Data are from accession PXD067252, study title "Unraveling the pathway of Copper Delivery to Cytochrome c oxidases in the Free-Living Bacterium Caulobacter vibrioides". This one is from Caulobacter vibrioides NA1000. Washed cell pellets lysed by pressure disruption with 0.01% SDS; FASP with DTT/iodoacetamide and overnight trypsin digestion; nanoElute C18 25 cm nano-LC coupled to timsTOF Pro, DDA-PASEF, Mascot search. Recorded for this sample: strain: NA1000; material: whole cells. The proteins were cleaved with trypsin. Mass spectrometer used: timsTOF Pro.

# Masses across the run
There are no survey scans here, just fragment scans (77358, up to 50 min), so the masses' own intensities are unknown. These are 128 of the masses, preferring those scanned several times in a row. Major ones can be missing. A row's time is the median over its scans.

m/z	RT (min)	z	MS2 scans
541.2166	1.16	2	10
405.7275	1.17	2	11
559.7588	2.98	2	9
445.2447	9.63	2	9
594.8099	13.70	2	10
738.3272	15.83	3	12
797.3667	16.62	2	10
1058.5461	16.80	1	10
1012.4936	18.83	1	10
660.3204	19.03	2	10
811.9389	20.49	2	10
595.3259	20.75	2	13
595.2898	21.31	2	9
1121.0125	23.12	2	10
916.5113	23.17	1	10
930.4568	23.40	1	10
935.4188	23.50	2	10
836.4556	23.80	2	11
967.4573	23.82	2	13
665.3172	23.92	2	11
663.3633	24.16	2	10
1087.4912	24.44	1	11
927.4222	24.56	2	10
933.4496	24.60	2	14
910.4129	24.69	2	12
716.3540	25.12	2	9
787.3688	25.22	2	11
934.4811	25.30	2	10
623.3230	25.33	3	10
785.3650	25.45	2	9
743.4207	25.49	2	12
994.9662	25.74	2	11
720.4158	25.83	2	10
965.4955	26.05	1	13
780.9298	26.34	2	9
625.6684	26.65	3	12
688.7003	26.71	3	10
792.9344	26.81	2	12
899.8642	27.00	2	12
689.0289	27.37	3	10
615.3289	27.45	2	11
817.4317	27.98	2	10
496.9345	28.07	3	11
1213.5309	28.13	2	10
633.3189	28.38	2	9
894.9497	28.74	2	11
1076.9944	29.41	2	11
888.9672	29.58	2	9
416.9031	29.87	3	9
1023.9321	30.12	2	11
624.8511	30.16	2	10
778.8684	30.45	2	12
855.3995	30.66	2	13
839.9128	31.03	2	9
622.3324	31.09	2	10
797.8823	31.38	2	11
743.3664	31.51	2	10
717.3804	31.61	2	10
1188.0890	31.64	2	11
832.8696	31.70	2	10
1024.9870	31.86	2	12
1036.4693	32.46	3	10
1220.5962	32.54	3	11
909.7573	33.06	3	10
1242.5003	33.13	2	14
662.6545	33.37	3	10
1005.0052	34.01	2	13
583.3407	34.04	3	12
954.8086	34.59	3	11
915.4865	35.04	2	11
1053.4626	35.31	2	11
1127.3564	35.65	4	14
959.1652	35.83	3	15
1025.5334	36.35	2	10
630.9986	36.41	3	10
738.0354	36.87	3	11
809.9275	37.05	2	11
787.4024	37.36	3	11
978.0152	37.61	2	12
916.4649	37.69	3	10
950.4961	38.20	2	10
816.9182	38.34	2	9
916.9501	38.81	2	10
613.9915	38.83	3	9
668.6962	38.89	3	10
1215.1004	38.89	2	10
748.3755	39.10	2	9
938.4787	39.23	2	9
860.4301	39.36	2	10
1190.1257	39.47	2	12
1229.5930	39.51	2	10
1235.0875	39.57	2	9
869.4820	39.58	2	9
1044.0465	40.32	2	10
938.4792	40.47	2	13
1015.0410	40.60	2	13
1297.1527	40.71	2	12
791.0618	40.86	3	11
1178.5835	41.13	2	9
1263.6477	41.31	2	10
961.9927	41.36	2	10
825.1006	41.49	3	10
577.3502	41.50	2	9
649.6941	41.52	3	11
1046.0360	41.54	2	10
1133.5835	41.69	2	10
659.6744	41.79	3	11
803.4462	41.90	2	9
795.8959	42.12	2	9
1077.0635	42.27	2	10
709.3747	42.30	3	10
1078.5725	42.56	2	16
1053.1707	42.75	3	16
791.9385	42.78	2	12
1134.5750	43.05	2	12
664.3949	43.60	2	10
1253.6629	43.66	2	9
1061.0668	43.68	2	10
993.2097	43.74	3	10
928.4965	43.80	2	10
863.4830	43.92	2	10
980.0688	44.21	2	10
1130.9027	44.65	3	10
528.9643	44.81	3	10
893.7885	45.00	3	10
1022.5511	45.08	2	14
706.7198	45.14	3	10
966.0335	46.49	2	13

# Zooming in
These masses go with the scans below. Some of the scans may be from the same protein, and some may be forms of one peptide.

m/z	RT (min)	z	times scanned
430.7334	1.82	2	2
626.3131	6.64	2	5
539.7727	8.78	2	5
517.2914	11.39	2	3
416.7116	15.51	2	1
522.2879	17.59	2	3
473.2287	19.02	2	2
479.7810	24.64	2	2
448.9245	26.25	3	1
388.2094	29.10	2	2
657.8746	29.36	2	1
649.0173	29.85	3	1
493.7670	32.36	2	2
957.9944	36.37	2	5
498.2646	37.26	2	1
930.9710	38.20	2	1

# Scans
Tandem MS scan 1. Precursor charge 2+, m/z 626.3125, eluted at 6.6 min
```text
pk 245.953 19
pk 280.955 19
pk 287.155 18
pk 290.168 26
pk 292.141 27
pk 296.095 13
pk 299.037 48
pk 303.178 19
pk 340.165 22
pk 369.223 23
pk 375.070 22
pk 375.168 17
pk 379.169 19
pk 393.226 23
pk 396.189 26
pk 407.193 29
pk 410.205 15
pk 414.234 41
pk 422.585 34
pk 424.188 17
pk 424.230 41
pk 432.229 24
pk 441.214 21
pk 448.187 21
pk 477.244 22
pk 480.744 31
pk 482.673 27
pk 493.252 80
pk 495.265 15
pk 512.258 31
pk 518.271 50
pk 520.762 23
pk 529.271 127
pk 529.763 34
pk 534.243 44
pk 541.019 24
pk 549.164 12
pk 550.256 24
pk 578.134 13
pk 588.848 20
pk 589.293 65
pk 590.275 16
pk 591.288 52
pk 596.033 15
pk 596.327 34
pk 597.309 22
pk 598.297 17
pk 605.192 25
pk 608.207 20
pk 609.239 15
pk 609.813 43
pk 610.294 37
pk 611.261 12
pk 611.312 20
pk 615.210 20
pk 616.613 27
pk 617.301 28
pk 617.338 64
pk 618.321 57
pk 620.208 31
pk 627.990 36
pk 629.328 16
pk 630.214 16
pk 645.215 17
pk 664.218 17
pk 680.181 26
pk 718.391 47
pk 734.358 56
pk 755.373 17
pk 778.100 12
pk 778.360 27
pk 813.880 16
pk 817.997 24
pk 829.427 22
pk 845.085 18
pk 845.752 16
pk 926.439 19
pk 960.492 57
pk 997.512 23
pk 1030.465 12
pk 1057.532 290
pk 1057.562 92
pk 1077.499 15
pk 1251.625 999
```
Best match: GHPNQTVSQQR
Match confidence: very high
Ion assignments: b3 = 292.141, y2 = 303.178, internal PNQ = 340.165, y8(2+) = 480.744, y4 = 518.271, y9-NH3(2+) = 520.762, y9(2+) = 529.271, b5 = 534.243, y10-NH3(2+) = 589.293, precursor-H2O(2+) = 617.301, y5 = 617.338, y6 = 718.391, b7 = 734.358, y7-NH3 = 829.427, y8 = 960.492, y9 = 1057.532, b10 = 1077.499, precursor = 1251.625

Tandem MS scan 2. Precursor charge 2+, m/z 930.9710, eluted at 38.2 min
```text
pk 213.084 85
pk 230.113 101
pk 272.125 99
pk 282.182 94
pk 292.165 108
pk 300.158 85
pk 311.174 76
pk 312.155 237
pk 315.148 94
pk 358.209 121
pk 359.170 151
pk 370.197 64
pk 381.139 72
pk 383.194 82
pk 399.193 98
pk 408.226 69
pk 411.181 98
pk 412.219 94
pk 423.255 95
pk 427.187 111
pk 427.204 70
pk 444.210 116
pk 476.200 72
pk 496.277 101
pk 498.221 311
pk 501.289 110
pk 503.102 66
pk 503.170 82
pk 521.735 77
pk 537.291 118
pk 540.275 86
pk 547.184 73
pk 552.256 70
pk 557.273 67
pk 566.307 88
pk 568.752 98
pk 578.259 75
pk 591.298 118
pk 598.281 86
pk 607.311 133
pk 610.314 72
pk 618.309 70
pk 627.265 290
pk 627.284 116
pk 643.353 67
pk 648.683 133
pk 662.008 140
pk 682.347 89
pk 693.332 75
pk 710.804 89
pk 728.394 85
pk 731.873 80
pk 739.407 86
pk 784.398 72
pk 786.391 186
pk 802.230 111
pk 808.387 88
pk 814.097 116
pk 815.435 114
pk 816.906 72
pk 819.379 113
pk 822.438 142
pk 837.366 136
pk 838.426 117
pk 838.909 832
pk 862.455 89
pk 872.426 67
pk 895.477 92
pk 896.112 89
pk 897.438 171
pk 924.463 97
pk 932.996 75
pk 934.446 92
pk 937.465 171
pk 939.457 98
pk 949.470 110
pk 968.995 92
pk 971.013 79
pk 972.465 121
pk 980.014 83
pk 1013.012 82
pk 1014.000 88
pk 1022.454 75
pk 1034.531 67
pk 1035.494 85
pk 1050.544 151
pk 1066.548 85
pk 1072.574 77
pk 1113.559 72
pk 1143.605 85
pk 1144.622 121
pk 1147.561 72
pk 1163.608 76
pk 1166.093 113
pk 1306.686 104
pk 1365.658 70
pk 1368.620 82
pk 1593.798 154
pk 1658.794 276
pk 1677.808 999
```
Best match: AIPDVN(+0.98)AEIDGQDVIYK
Match confidence: high
Ion assignments: b3 = 282.182, y2-H2O = 292.165, y3 = 423.255, b5 = 496.277, b7 = 682.347, y7 = 822.438, y15(2+) = 838.909, b9 = 924.463, y8 = 937.465, y9 = 1050.544, y12 = 1365.658, y15-H2O = 1658.794

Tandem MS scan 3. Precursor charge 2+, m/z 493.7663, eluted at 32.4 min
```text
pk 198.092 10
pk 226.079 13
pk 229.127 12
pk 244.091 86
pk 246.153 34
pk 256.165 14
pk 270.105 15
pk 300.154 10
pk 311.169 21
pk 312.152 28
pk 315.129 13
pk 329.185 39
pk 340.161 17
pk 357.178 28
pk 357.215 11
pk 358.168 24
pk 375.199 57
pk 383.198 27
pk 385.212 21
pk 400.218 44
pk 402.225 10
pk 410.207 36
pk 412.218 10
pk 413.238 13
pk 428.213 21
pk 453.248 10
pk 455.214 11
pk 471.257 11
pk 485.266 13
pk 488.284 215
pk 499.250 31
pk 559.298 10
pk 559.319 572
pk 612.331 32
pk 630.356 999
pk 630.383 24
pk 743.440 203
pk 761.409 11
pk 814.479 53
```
Best match: GDALAALEAR
Match confidence: very high
Ion assignments: b3-H2O = 226.079, y2-NH3 = 229.127, b3 = 244.091, y2 = 246.153, internal ALA = 256.165, internal DAL = 300.154, a4 = 329.185, b4 = 357.178, y3-NH3 = 358.168, y3 = 375.199, a5 = 400.218, b5-H2O = 410.207, b5 = 428.213, y4-NH3 = 471.257, y4 = 488.284, b6 = 499.250, y5 = 559.319, b7 = 612.331, y6 = 630.356, y7 = 743.440, y8 = 814.479

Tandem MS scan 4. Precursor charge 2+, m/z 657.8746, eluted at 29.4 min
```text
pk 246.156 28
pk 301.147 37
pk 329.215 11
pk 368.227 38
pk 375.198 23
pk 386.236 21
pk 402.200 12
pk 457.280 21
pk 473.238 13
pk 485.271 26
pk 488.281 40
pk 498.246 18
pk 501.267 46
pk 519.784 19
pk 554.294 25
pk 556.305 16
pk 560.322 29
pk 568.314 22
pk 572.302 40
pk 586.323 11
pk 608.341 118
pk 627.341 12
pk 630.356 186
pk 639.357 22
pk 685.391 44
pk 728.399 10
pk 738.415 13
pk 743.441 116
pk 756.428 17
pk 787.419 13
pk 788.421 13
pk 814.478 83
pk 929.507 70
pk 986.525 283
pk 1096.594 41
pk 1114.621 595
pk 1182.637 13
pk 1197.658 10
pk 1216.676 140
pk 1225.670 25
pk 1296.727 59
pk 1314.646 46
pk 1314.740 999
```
Against scan 3, this peptide measures about 328.22 Da heavier. Recurring here: scan 3's y2, y3, y4, y6, y7 and y8. Moved by the same mass: scan 3's b3 to 572.302 (b6 here), b4 to 685.391 (b7 here), b5 to 756.428 (b8 here).
Best match: VTKGDALAALEAR
Match confidence: very high
Ion assignments: y2 = 246.156, b3 = 329.215, b4-H2O = 368.227, y3 = 375.198, b4 = 386.236, internal TKGD = 402.200, y4 = 488.281, b5 = 501.267, b6-H2O = 554.294, b6 = 572.302, y12(2+) = 608.341, y6 = 630.356, b7 = 685.391, b8-H2O = 738.415, y7 = 743.441, b8 = 756.428, y8 = 814.478, y9 = 929.507, y10 = 986.525, y11 = 1114.621, y12-H2O = 1197.658, precursor = 1314.740

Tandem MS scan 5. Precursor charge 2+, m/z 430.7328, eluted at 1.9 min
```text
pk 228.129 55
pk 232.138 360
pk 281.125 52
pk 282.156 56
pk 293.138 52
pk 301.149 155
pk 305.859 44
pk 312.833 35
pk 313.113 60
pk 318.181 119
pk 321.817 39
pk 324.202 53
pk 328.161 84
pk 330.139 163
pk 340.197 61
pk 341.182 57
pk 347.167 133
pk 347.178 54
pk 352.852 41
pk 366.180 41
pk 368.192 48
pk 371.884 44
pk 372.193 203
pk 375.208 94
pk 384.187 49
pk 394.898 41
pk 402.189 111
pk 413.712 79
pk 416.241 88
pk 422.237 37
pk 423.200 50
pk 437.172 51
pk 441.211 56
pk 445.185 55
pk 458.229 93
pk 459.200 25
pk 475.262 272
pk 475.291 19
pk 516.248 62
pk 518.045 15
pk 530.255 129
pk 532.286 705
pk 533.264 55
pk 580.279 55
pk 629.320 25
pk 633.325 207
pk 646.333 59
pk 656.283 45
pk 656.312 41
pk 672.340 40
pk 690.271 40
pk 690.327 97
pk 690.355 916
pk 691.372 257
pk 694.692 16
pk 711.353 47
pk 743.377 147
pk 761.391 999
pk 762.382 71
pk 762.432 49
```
Best match: VAGTGKDGR
Match confidence: very high
Ion assignments: y2 = 232.138, internal GKD = 301.149, y3-NH3 = 330.139, y3 = 347.167, b5-H2O = 368.192, y8-H2O(2+) = 372.193, y4-NH3 = 458.229, y4 = 475.262, y5 = 532.286, b7 = 629.320, y6 = 633.325, y7-H2O = 672.340, y7 = 690.355, y8-H2O = 743.377, y8 = 761.391

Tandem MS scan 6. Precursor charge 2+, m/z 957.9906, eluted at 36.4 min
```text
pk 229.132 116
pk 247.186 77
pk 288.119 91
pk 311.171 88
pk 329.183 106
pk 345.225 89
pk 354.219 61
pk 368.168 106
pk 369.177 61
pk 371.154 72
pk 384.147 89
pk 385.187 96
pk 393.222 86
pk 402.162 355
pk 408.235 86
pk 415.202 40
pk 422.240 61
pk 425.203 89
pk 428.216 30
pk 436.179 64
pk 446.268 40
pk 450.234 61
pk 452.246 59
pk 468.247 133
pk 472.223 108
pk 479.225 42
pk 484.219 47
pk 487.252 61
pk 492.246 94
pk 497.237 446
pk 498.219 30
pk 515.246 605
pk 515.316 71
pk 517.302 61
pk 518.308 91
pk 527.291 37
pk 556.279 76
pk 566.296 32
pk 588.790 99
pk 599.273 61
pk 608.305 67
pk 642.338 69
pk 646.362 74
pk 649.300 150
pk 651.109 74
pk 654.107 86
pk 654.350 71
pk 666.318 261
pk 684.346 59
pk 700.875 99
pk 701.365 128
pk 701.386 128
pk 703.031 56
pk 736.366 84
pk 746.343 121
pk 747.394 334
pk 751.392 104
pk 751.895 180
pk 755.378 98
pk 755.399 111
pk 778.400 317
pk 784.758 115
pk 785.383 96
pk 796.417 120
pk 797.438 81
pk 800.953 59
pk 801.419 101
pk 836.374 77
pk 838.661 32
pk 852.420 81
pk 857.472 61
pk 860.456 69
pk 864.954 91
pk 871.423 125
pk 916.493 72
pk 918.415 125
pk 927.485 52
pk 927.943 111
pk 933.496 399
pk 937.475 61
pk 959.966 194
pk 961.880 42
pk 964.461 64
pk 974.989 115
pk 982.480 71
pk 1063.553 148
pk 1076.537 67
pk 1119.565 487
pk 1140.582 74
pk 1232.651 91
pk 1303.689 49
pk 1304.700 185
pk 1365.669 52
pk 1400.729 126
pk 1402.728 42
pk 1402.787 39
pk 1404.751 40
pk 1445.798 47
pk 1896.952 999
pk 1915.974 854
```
Best match: ADINTPALGESVTEATVAR
Match confidence: very high
Ion assignments: y2-NH3 = 229.132, internal INT-H2O = 311.171, internal INT = 329.183, y3 = 345.225, y4 = 446.268, internal PALGE = 468.247, a5 = 487.252, b5-H2O = 497.237, b5-NH3 = 498.219, b5 = 515.246, y5 = 517.302, y12-NH3(2+) = 608.305, y6 = 646.362, b7-NH3 = 666.318, y14(2+) = 700.875, y7 = 747.394, y15(2+) = 751.392, y15(2+) 13C = 751.895, b8-H2O = 778.400, b8 = 796.417, y17(2+) = 864.954, y9 = 933.496, b10-H2O = 964.461, b10 = 982.480, y11 = 1119.565, y12 = 1232.651, y13 = 1303.689, y14 = 1400.729

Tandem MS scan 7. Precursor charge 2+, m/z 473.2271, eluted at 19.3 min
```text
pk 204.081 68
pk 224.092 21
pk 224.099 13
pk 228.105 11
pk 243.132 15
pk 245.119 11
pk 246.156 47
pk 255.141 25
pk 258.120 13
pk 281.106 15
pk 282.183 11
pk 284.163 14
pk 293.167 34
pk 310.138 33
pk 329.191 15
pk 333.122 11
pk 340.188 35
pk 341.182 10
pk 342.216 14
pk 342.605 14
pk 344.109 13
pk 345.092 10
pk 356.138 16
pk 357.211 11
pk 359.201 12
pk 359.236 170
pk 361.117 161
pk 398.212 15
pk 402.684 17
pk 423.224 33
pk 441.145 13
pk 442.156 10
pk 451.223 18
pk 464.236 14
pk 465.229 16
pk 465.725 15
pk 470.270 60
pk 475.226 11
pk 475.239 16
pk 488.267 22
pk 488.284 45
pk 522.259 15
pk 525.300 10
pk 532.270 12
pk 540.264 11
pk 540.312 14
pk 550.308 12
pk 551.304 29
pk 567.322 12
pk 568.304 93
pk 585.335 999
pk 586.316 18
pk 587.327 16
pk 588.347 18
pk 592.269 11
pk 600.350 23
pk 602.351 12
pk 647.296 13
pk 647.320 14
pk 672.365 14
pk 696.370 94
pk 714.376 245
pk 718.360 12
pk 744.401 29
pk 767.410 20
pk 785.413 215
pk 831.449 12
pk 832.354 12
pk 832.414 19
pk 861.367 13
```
Best match: C(+57.02)AEPELAR
Match confidence: very high
Ion assignments: a2 = 204.081, internal EL = 243.132, y2 = 246.156, y5-H2O(2+) = 284.163, y5(2+) = 293.167, a3 = 333.122, internal PEL = 340.188, y3-NH3 = 342.216, y3 = 359.236, b3 = 361.117, y4-H2O = 470.270, y4 = 488.284, y5-H2O = 567.322, y5-NH3 = 568.304, y5 = 585.335, y6-H2O = 696.370, y6 = 714.376, y7-H2O = 767.410, y7 = 785.413

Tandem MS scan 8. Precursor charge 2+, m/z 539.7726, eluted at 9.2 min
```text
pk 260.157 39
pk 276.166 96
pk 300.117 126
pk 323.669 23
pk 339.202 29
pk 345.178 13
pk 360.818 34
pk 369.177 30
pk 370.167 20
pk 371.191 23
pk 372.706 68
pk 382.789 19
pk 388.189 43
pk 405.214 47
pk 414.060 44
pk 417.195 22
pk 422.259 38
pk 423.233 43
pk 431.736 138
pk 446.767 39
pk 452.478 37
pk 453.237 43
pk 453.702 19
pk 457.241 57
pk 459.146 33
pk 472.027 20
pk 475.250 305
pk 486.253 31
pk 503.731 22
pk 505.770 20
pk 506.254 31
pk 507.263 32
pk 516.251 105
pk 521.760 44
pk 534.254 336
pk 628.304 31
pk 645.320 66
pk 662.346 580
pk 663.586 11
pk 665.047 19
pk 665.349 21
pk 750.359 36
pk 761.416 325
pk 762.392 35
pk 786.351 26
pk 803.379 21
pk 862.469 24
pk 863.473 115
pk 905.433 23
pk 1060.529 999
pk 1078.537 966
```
Best match: ESTVKEETR
Match confidence: very high
Ion assignments: y2 = 276.166, b3-H2O = 300.117, y3-NH3 = 388.189, y3 = 405.214, b4 = 417.195, y7(2+) = 431.736, y8(2+) = 475.250, internal VKEE = 486.253, y4-H2O = 516.251, y4 = 534.254, y5-NH3 = 645.320, y5 = 662.346, y6 = 761.416, b7-NH3 = 786.351, b7 = 803.379, y7 = 862.469, precursor = 1078.537

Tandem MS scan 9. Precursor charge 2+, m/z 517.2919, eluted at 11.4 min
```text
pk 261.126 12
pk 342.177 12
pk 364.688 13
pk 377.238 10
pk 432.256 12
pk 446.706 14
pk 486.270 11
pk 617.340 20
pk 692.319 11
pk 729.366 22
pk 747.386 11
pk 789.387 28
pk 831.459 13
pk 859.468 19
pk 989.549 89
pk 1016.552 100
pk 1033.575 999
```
Best match: RTTQSATIR
Match confidence: low
Ion assignments: b3-NH3 = 342.177, b7-H2O(2+) = 364.688, b7-NH3 = 729.366, b8 = 859.468, precursor = 1033.575

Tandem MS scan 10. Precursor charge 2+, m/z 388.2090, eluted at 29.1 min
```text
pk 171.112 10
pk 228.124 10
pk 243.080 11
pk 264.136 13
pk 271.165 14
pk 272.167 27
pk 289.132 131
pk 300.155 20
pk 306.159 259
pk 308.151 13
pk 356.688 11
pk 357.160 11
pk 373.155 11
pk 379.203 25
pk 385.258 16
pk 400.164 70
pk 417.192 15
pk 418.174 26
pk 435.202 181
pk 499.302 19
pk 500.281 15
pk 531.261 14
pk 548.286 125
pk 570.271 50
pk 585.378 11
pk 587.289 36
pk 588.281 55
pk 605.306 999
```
Best match: GLGIEMR
Match confidence: very high
Ion assignments: b2 = 171.112, y2-NH3 = 289.132, internal GIE = 300.155, y2 = 306.159, precursor-H2O(2+) = 379.203, y3-H2O = 417.192, y3-NH3 = 418.174, y3 = 435.202, y4-NH3 = 531.261, y4 = 548.286, y5-NH3 = 588.281, y5 = 605.306

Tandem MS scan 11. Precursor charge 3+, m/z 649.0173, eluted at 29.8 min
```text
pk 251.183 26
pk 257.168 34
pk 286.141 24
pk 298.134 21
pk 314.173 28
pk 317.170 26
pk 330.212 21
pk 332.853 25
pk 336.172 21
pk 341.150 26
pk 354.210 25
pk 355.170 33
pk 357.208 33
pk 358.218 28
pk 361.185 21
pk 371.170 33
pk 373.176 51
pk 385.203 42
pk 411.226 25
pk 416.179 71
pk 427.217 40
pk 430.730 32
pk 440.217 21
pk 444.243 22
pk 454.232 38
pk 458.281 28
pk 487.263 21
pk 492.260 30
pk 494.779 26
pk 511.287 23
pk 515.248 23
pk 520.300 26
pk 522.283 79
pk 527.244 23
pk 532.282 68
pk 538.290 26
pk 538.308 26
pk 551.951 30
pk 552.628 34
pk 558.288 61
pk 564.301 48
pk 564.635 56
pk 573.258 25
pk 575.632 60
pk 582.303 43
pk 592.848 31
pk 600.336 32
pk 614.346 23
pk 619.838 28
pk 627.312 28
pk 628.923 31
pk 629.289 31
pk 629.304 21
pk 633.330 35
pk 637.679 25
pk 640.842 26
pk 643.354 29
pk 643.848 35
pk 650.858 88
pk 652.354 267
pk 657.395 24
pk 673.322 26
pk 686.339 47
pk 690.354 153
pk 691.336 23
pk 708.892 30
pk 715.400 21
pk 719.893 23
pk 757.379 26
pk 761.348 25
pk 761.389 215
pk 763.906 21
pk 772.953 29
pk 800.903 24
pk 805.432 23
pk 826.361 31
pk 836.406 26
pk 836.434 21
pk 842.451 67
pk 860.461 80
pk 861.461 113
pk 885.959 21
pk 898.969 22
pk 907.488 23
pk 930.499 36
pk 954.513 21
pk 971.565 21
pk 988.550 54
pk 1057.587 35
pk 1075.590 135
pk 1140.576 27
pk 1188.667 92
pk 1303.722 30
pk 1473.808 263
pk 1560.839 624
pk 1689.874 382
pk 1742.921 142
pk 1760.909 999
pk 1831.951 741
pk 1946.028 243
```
Against scan 5, this peptide measures about 1084.58 Da heavier. Recurring here: scan 5's y5, y6, y7 and y8.
Best match: IAAESGLDLSKVAGTGKDGR
Match confidence: very high
Ion assignments: internal GLD = 286.141, y6(2+) = 317.170, b4 = 385.203, y9(2+) = 430.730, internal DLSK = 444.243, b5-H2O = 454.232, y10(2+) = 494.779, y5-NH3 = 515.248, y5 = 532.282, y11(2+) = 538.290, b13-NH3(2+) = 619.838, y6 = 633.330, y13-NH3(2+) = 643.848, y13(2+) = 652.354, y7-NH3 = 673.322, y7 = 690.354, y14(2+) = 708.892, b8 = 757.379, y8 = 761.389, y17-H2O(2+) = 836.434, y9-H2O = 842.451, y9 = 860.461, b19(2+) = 885.959, y19-H2O(2+) = 907.488, y10 = 988.550, y11-H2O = 1057.587, y11 = 1075.590, y12 = 1188.667, y15 = 1473.808, y16 = 1560.839, y17 = 1689.874, y18-H2O = 1742.921, y18 = 1760.909, y19 = 1831.951

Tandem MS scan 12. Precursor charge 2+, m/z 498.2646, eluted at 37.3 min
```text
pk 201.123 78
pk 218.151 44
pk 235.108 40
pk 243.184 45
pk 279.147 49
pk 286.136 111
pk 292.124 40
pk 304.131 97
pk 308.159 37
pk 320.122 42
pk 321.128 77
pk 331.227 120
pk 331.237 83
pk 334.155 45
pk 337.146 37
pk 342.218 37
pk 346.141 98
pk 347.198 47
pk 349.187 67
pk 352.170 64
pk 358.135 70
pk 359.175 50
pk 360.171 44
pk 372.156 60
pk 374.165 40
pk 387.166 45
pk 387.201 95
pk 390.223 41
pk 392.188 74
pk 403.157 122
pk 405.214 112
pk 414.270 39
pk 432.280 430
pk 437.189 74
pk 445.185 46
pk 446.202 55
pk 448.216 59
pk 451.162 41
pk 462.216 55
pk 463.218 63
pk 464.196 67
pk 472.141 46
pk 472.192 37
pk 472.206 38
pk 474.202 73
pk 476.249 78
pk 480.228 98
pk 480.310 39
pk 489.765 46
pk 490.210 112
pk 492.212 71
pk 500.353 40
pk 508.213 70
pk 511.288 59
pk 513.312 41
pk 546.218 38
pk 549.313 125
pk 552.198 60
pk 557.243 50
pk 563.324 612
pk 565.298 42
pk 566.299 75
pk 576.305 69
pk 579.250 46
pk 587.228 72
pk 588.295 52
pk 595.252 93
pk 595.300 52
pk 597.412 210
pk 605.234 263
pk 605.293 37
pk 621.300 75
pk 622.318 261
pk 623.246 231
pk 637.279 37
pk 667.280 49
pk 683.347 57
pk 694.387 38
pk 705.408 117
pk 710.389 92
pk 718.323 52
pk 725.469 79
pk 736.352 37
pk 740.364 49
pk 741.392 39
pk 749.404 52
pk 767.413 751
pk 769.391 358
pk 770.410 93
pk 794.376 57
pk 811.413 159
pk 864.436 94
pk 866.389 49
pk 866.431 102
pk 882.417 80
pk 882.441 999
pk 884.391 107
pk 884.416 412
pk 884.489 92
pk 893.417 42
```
Best match: LDGFMTALK
Match confidence: very high
Ion assignments: a2 = 201.123, b3 = 286.136, internal MTA = 304.131, internal DGF = 320.122, y3 = 331.237, y4-H2O = 414.270, y4 = 432.280, internal GFMT = 437.189, internal DGFM = 451.162, y5 = 563.324, y6 = 710.389, b7-H2O = 718.323, y7-H2O = 749.404, y7 = 767.413, y8-H2O = 864.436, y8 = 882.441

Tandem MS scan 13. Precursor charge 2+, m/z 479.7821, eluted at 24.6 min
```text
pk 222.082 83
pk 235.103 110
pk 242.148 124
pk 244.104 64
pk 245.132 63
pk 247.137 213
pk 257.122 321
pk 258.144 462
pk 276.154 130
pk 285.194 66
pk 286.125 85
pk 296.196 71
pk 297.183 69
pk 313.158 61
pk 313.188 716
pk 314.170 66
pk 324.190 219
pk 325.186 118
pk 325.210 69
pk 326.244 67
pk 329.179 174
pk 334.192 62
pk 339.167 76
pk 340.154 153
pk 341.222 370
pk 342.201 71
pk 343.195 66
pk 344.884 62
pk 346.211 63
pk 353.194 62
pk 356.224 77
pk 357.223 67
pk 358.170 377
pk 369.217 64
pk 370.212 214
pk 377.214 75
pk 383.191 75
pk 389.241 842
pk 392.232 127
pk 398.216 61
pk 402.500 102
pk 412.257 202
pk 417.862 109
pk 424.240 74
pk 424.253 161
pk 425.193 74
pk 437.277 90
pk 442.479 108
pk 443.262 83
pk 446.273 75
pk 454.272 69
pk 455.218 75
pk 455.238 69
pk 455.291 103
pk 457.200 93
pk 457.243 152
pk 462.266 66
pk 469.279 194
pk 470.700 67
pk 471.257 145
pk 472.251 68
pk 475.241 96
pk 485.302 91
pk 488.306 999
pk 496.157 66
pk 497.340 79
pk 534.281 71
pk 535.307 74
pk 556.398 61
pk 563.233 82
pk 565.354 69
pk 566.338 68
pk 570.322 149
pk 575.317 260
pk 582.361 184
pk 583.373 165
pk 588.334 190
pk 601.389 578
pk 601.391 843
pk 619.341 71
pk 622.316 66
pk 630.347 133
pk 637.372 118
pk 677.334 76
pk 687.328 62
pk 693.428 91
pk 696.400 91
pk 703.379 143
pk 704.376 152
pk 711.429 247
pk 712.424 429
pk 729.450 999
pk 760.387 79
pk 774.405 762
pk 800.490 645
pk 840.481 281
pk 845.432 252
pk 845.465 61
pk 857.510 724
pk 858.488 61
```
Best match: TGAQIVIEK
Match confidence: very high
Ion assignments: internal QI = 242.148, internal GAQ = 257.122, y2-H2O = 258.144, y2 = 276.154, internal AQI = 313.188, internal VIE-H2O = 324.190, internal IVI = 326.244, internal VIE = 342.201, y6-H2O(2+) = 356.224, b4 = 358.170, y3 = 389.241, y7-NH3(2+) = 392.232, internal AQIV = 412.257, a5 = 443.262, b5 = 471.257, y4 = 488.306, b6 = 570.322, y5-H2O = 583.373, y5 = 601.391, y6-H2O = 711.429, y6-NH3 = 712.424, y6 = 729.450, y7 = 800.490, y8-NH3 = 840.481, y8 = 857.510

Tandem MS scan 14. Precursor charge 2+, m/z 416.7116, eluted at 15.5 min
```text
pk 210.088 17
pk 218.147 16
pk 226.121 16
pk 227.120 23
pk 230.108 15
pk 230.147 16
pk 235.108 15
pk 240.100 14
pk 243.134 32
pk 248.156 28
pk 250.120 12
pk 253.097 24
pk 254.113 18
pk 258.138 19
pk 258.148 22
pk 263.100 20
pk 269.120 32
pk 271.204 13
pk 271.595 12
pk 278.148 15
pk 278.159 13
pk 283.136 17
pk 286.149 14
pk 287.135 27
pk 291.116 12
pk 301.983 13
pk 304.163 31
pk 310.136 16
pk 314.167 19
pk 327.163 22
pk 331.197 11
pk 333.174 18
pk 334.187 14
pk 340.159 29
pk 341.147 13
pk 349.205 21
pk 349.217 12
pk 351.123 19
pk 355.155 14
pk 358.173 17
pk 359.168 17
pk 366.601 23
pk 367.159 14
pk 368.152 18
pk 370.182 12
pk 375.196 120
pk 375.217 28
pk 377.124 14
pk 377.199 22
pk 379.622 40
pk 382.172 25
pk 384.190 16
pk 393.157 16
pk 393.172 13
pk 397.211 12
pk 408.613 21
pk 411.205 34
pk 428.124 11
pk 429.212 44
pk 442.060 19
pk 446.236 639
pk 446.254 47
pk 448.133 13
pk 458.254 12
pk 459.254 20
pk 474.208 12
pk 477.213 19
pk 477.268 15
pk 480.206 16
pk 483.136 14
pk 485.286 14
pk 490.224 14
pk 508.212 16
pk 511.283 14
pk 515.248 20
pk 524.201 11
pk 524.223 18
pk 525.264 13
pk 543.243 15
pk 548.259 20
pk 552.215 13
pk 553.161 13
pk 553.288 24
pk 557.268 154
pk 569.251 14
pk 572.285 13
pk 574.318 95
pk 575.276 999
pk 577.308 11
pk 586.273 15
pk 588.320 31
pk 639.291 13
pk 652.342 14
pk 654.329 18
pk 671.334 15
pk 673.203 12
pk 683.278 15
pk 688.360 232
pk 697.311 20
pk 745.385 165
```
Best match: SGLEAAER
Match confidence: very high
Ion assignments: a3 = 230.147, internal LE = 243.134, b3 = 258.148, y2-H2O = 286.149, y2-NH3 = 287.135, y2 = 304.163, y3-NH3 = 358.173, y3 = 375.196, y4-NH3 = 429.212, y4 = 446.236, y5-H2O = 557.268, y5 = 575.276, y6-NH3 = 671.334, y6 = 688.360, y7 = 745.385

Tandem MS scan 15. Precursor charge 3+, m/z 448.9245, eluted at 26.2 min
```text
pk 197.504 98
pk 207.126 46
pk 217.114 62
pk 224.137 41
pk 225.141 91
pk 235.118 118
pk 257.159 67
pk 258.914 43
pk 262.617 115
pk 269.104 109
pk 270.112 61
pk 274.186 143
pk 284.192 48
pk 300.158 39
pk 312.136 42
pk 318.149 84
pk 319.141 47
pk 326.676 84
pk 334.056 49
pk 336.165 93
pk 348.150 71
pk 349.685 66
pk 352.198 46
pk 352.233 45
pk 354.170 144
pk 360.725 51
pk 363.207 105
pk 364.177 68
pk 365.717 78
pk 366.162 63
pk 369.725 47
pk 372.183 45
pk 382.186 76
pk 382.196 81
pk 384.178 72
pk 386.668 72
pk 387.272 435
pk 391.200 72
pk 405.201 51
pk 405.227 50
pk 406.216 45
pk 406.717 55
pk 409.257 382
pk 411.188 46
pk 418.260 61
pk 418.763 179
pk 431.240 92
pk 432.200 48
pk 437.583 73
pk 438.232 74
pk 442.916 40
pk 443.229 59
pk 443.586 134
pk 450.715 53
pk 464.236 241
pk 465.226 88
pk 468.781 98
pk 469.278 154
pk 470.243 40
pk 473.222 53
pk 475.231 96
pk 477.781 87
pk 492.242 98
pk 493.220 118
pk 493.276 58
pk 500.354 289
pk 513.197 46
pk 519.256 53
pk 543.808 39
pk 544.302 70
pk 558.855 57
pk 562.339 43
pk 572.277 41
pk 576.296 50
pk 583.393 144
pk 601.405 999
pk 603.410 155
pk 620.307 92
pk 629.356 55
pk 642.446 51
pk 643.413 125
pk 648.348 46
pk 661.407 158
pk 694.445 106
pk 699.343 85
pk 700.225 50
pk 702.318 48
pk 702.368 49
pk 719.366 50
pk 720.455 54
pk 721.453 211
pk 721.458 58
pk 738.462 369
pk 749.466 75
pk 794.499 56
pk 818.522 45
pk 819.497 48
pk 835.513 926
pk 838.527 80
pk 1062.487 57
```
Best match: QLMHPHTLIVR
Match confidence: very high
Ion assignments: internal HP-CO = 207.126, b2-H2O = 224.137, internal HP = 235.118, y2-NH3 = 257.159, internal MH = 269.104, y2 = 274.186, internal PHT = 336.165, internal HTL = 352.198, y6-H2O(2+) = 360.725, internal MHP = 366.162, y3 = 387.272, y7-H2O(2+) = 409.257, y7(2+) = 418.260, precursor-H2O(3+) = 442.916, internal HPHT = 473.222, y8-H2O(2+) = 477.781, b4-H2O = 492.242, b4-NH3 = 493.220, y4 = 500.354, y5-H2O = 583.393, y5 = 601.405, internal PHTLIV = 661.407, y6-H2O = 720.455, y6 = 738.462, y7 = 835.513

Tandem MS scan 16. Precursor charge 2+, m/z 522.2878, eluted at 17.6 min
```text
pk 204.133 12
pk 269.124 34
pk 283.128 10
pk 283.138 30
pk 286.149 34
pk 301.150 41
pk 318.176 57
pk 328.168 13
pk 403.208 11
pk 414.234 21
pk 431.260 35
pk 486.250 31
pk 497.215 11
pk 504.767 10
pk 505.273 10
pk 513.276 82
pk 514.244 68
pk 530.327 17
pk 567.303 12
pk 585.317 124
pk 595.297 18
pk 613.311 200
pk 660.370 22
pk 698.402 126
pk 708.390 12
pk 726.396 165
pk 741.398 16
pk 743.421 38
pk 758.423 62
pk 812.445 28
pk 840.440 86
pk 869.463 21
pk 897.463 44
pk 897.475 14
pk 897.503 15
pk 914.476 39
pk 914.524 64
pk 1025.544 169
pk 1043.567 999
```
Best match: ERPMVINGK
Match confidence: very high
Ion assignments: y2 = 204.133, b2-NH3 = 269.124, b2 = 286.149, y3-NH3 = 301.150, y3 = 318.176, internal PMV = 328.168, y4-NH3 = 414.234, y4 = 431.260, a4 = 486.250, b4-NH3 = 497.215, precursor-H2O(2+) = 513.276, b4 = 514.244, y5 = 530.327, a5 = 585.317, b5-H2O = 595.297, b5 = 613.311, a6 = 698.402, b6-H2O = 708.390, b6 = 726.396, y7-NH3 = 741.398, y7 = 758.423, a7 = 812.445, b7 = 840.440, a8 = 869.463, b8 = 897.463, y8-NH3 = 897.503, y8 = 914.524, precursor = 1043.567

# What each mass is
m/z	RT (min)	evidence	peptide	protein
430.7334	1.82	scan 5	VAGTGKDGR	sucB
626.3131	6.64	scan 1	GHPNQTVSQQR	xylR
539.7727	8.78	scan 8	ESTVKEETR	xylR
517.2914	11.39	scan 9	RTTQSATIR (uncertain)	xylR, if the peptide is right
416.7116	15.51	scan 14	SGLEAAER	xylR
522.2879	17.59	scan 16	ERPMVINGK	sucB
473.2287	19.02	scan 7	C(+57.02)AEPELAR	xylR
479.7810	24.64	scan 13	TGAQIVIEK	xylR
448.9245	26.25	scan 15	QLMHPHTLIVR	xylR
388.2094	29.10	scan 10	GLGIEMR	qoxC
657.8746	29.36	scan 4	VTKGDALAALEAR	sucB
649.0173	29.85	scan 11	IAAESGLDLSKVAGTGKDGR	sucB
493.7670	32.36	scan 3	GDALAALEAR	sucB
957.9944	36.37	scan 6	ADINTPALGESVTEATVAR	sucB
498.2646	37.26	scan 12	LDGFMTALK	xylR
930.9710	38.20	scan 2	AIPDVN(+0.98)AEIDGQDVIYK	sucB

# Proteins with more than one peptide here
- Scans 1, 7, 8, 12, 13, 14 and 15: 7 peptides of Transcriptional regulator xylR (xylR, A0A0H3CCI6). These scans cover residues 39-47, 102-118, 198-217, 237-244 and 333-343 of its 351 residues. Scan 9 may belong here too.
- Scans 2, 3, 4, 5, 6, 11 and 16: 7 peptides of Dihydrolipoyllysine-residue succinyltransferase component of 2-oxoglutarate dehydrogenase complex (sucB, A0A0H3C529). These scans cover residues 2-20, 121-153, 245-261 and 350-358 of its 402 residues.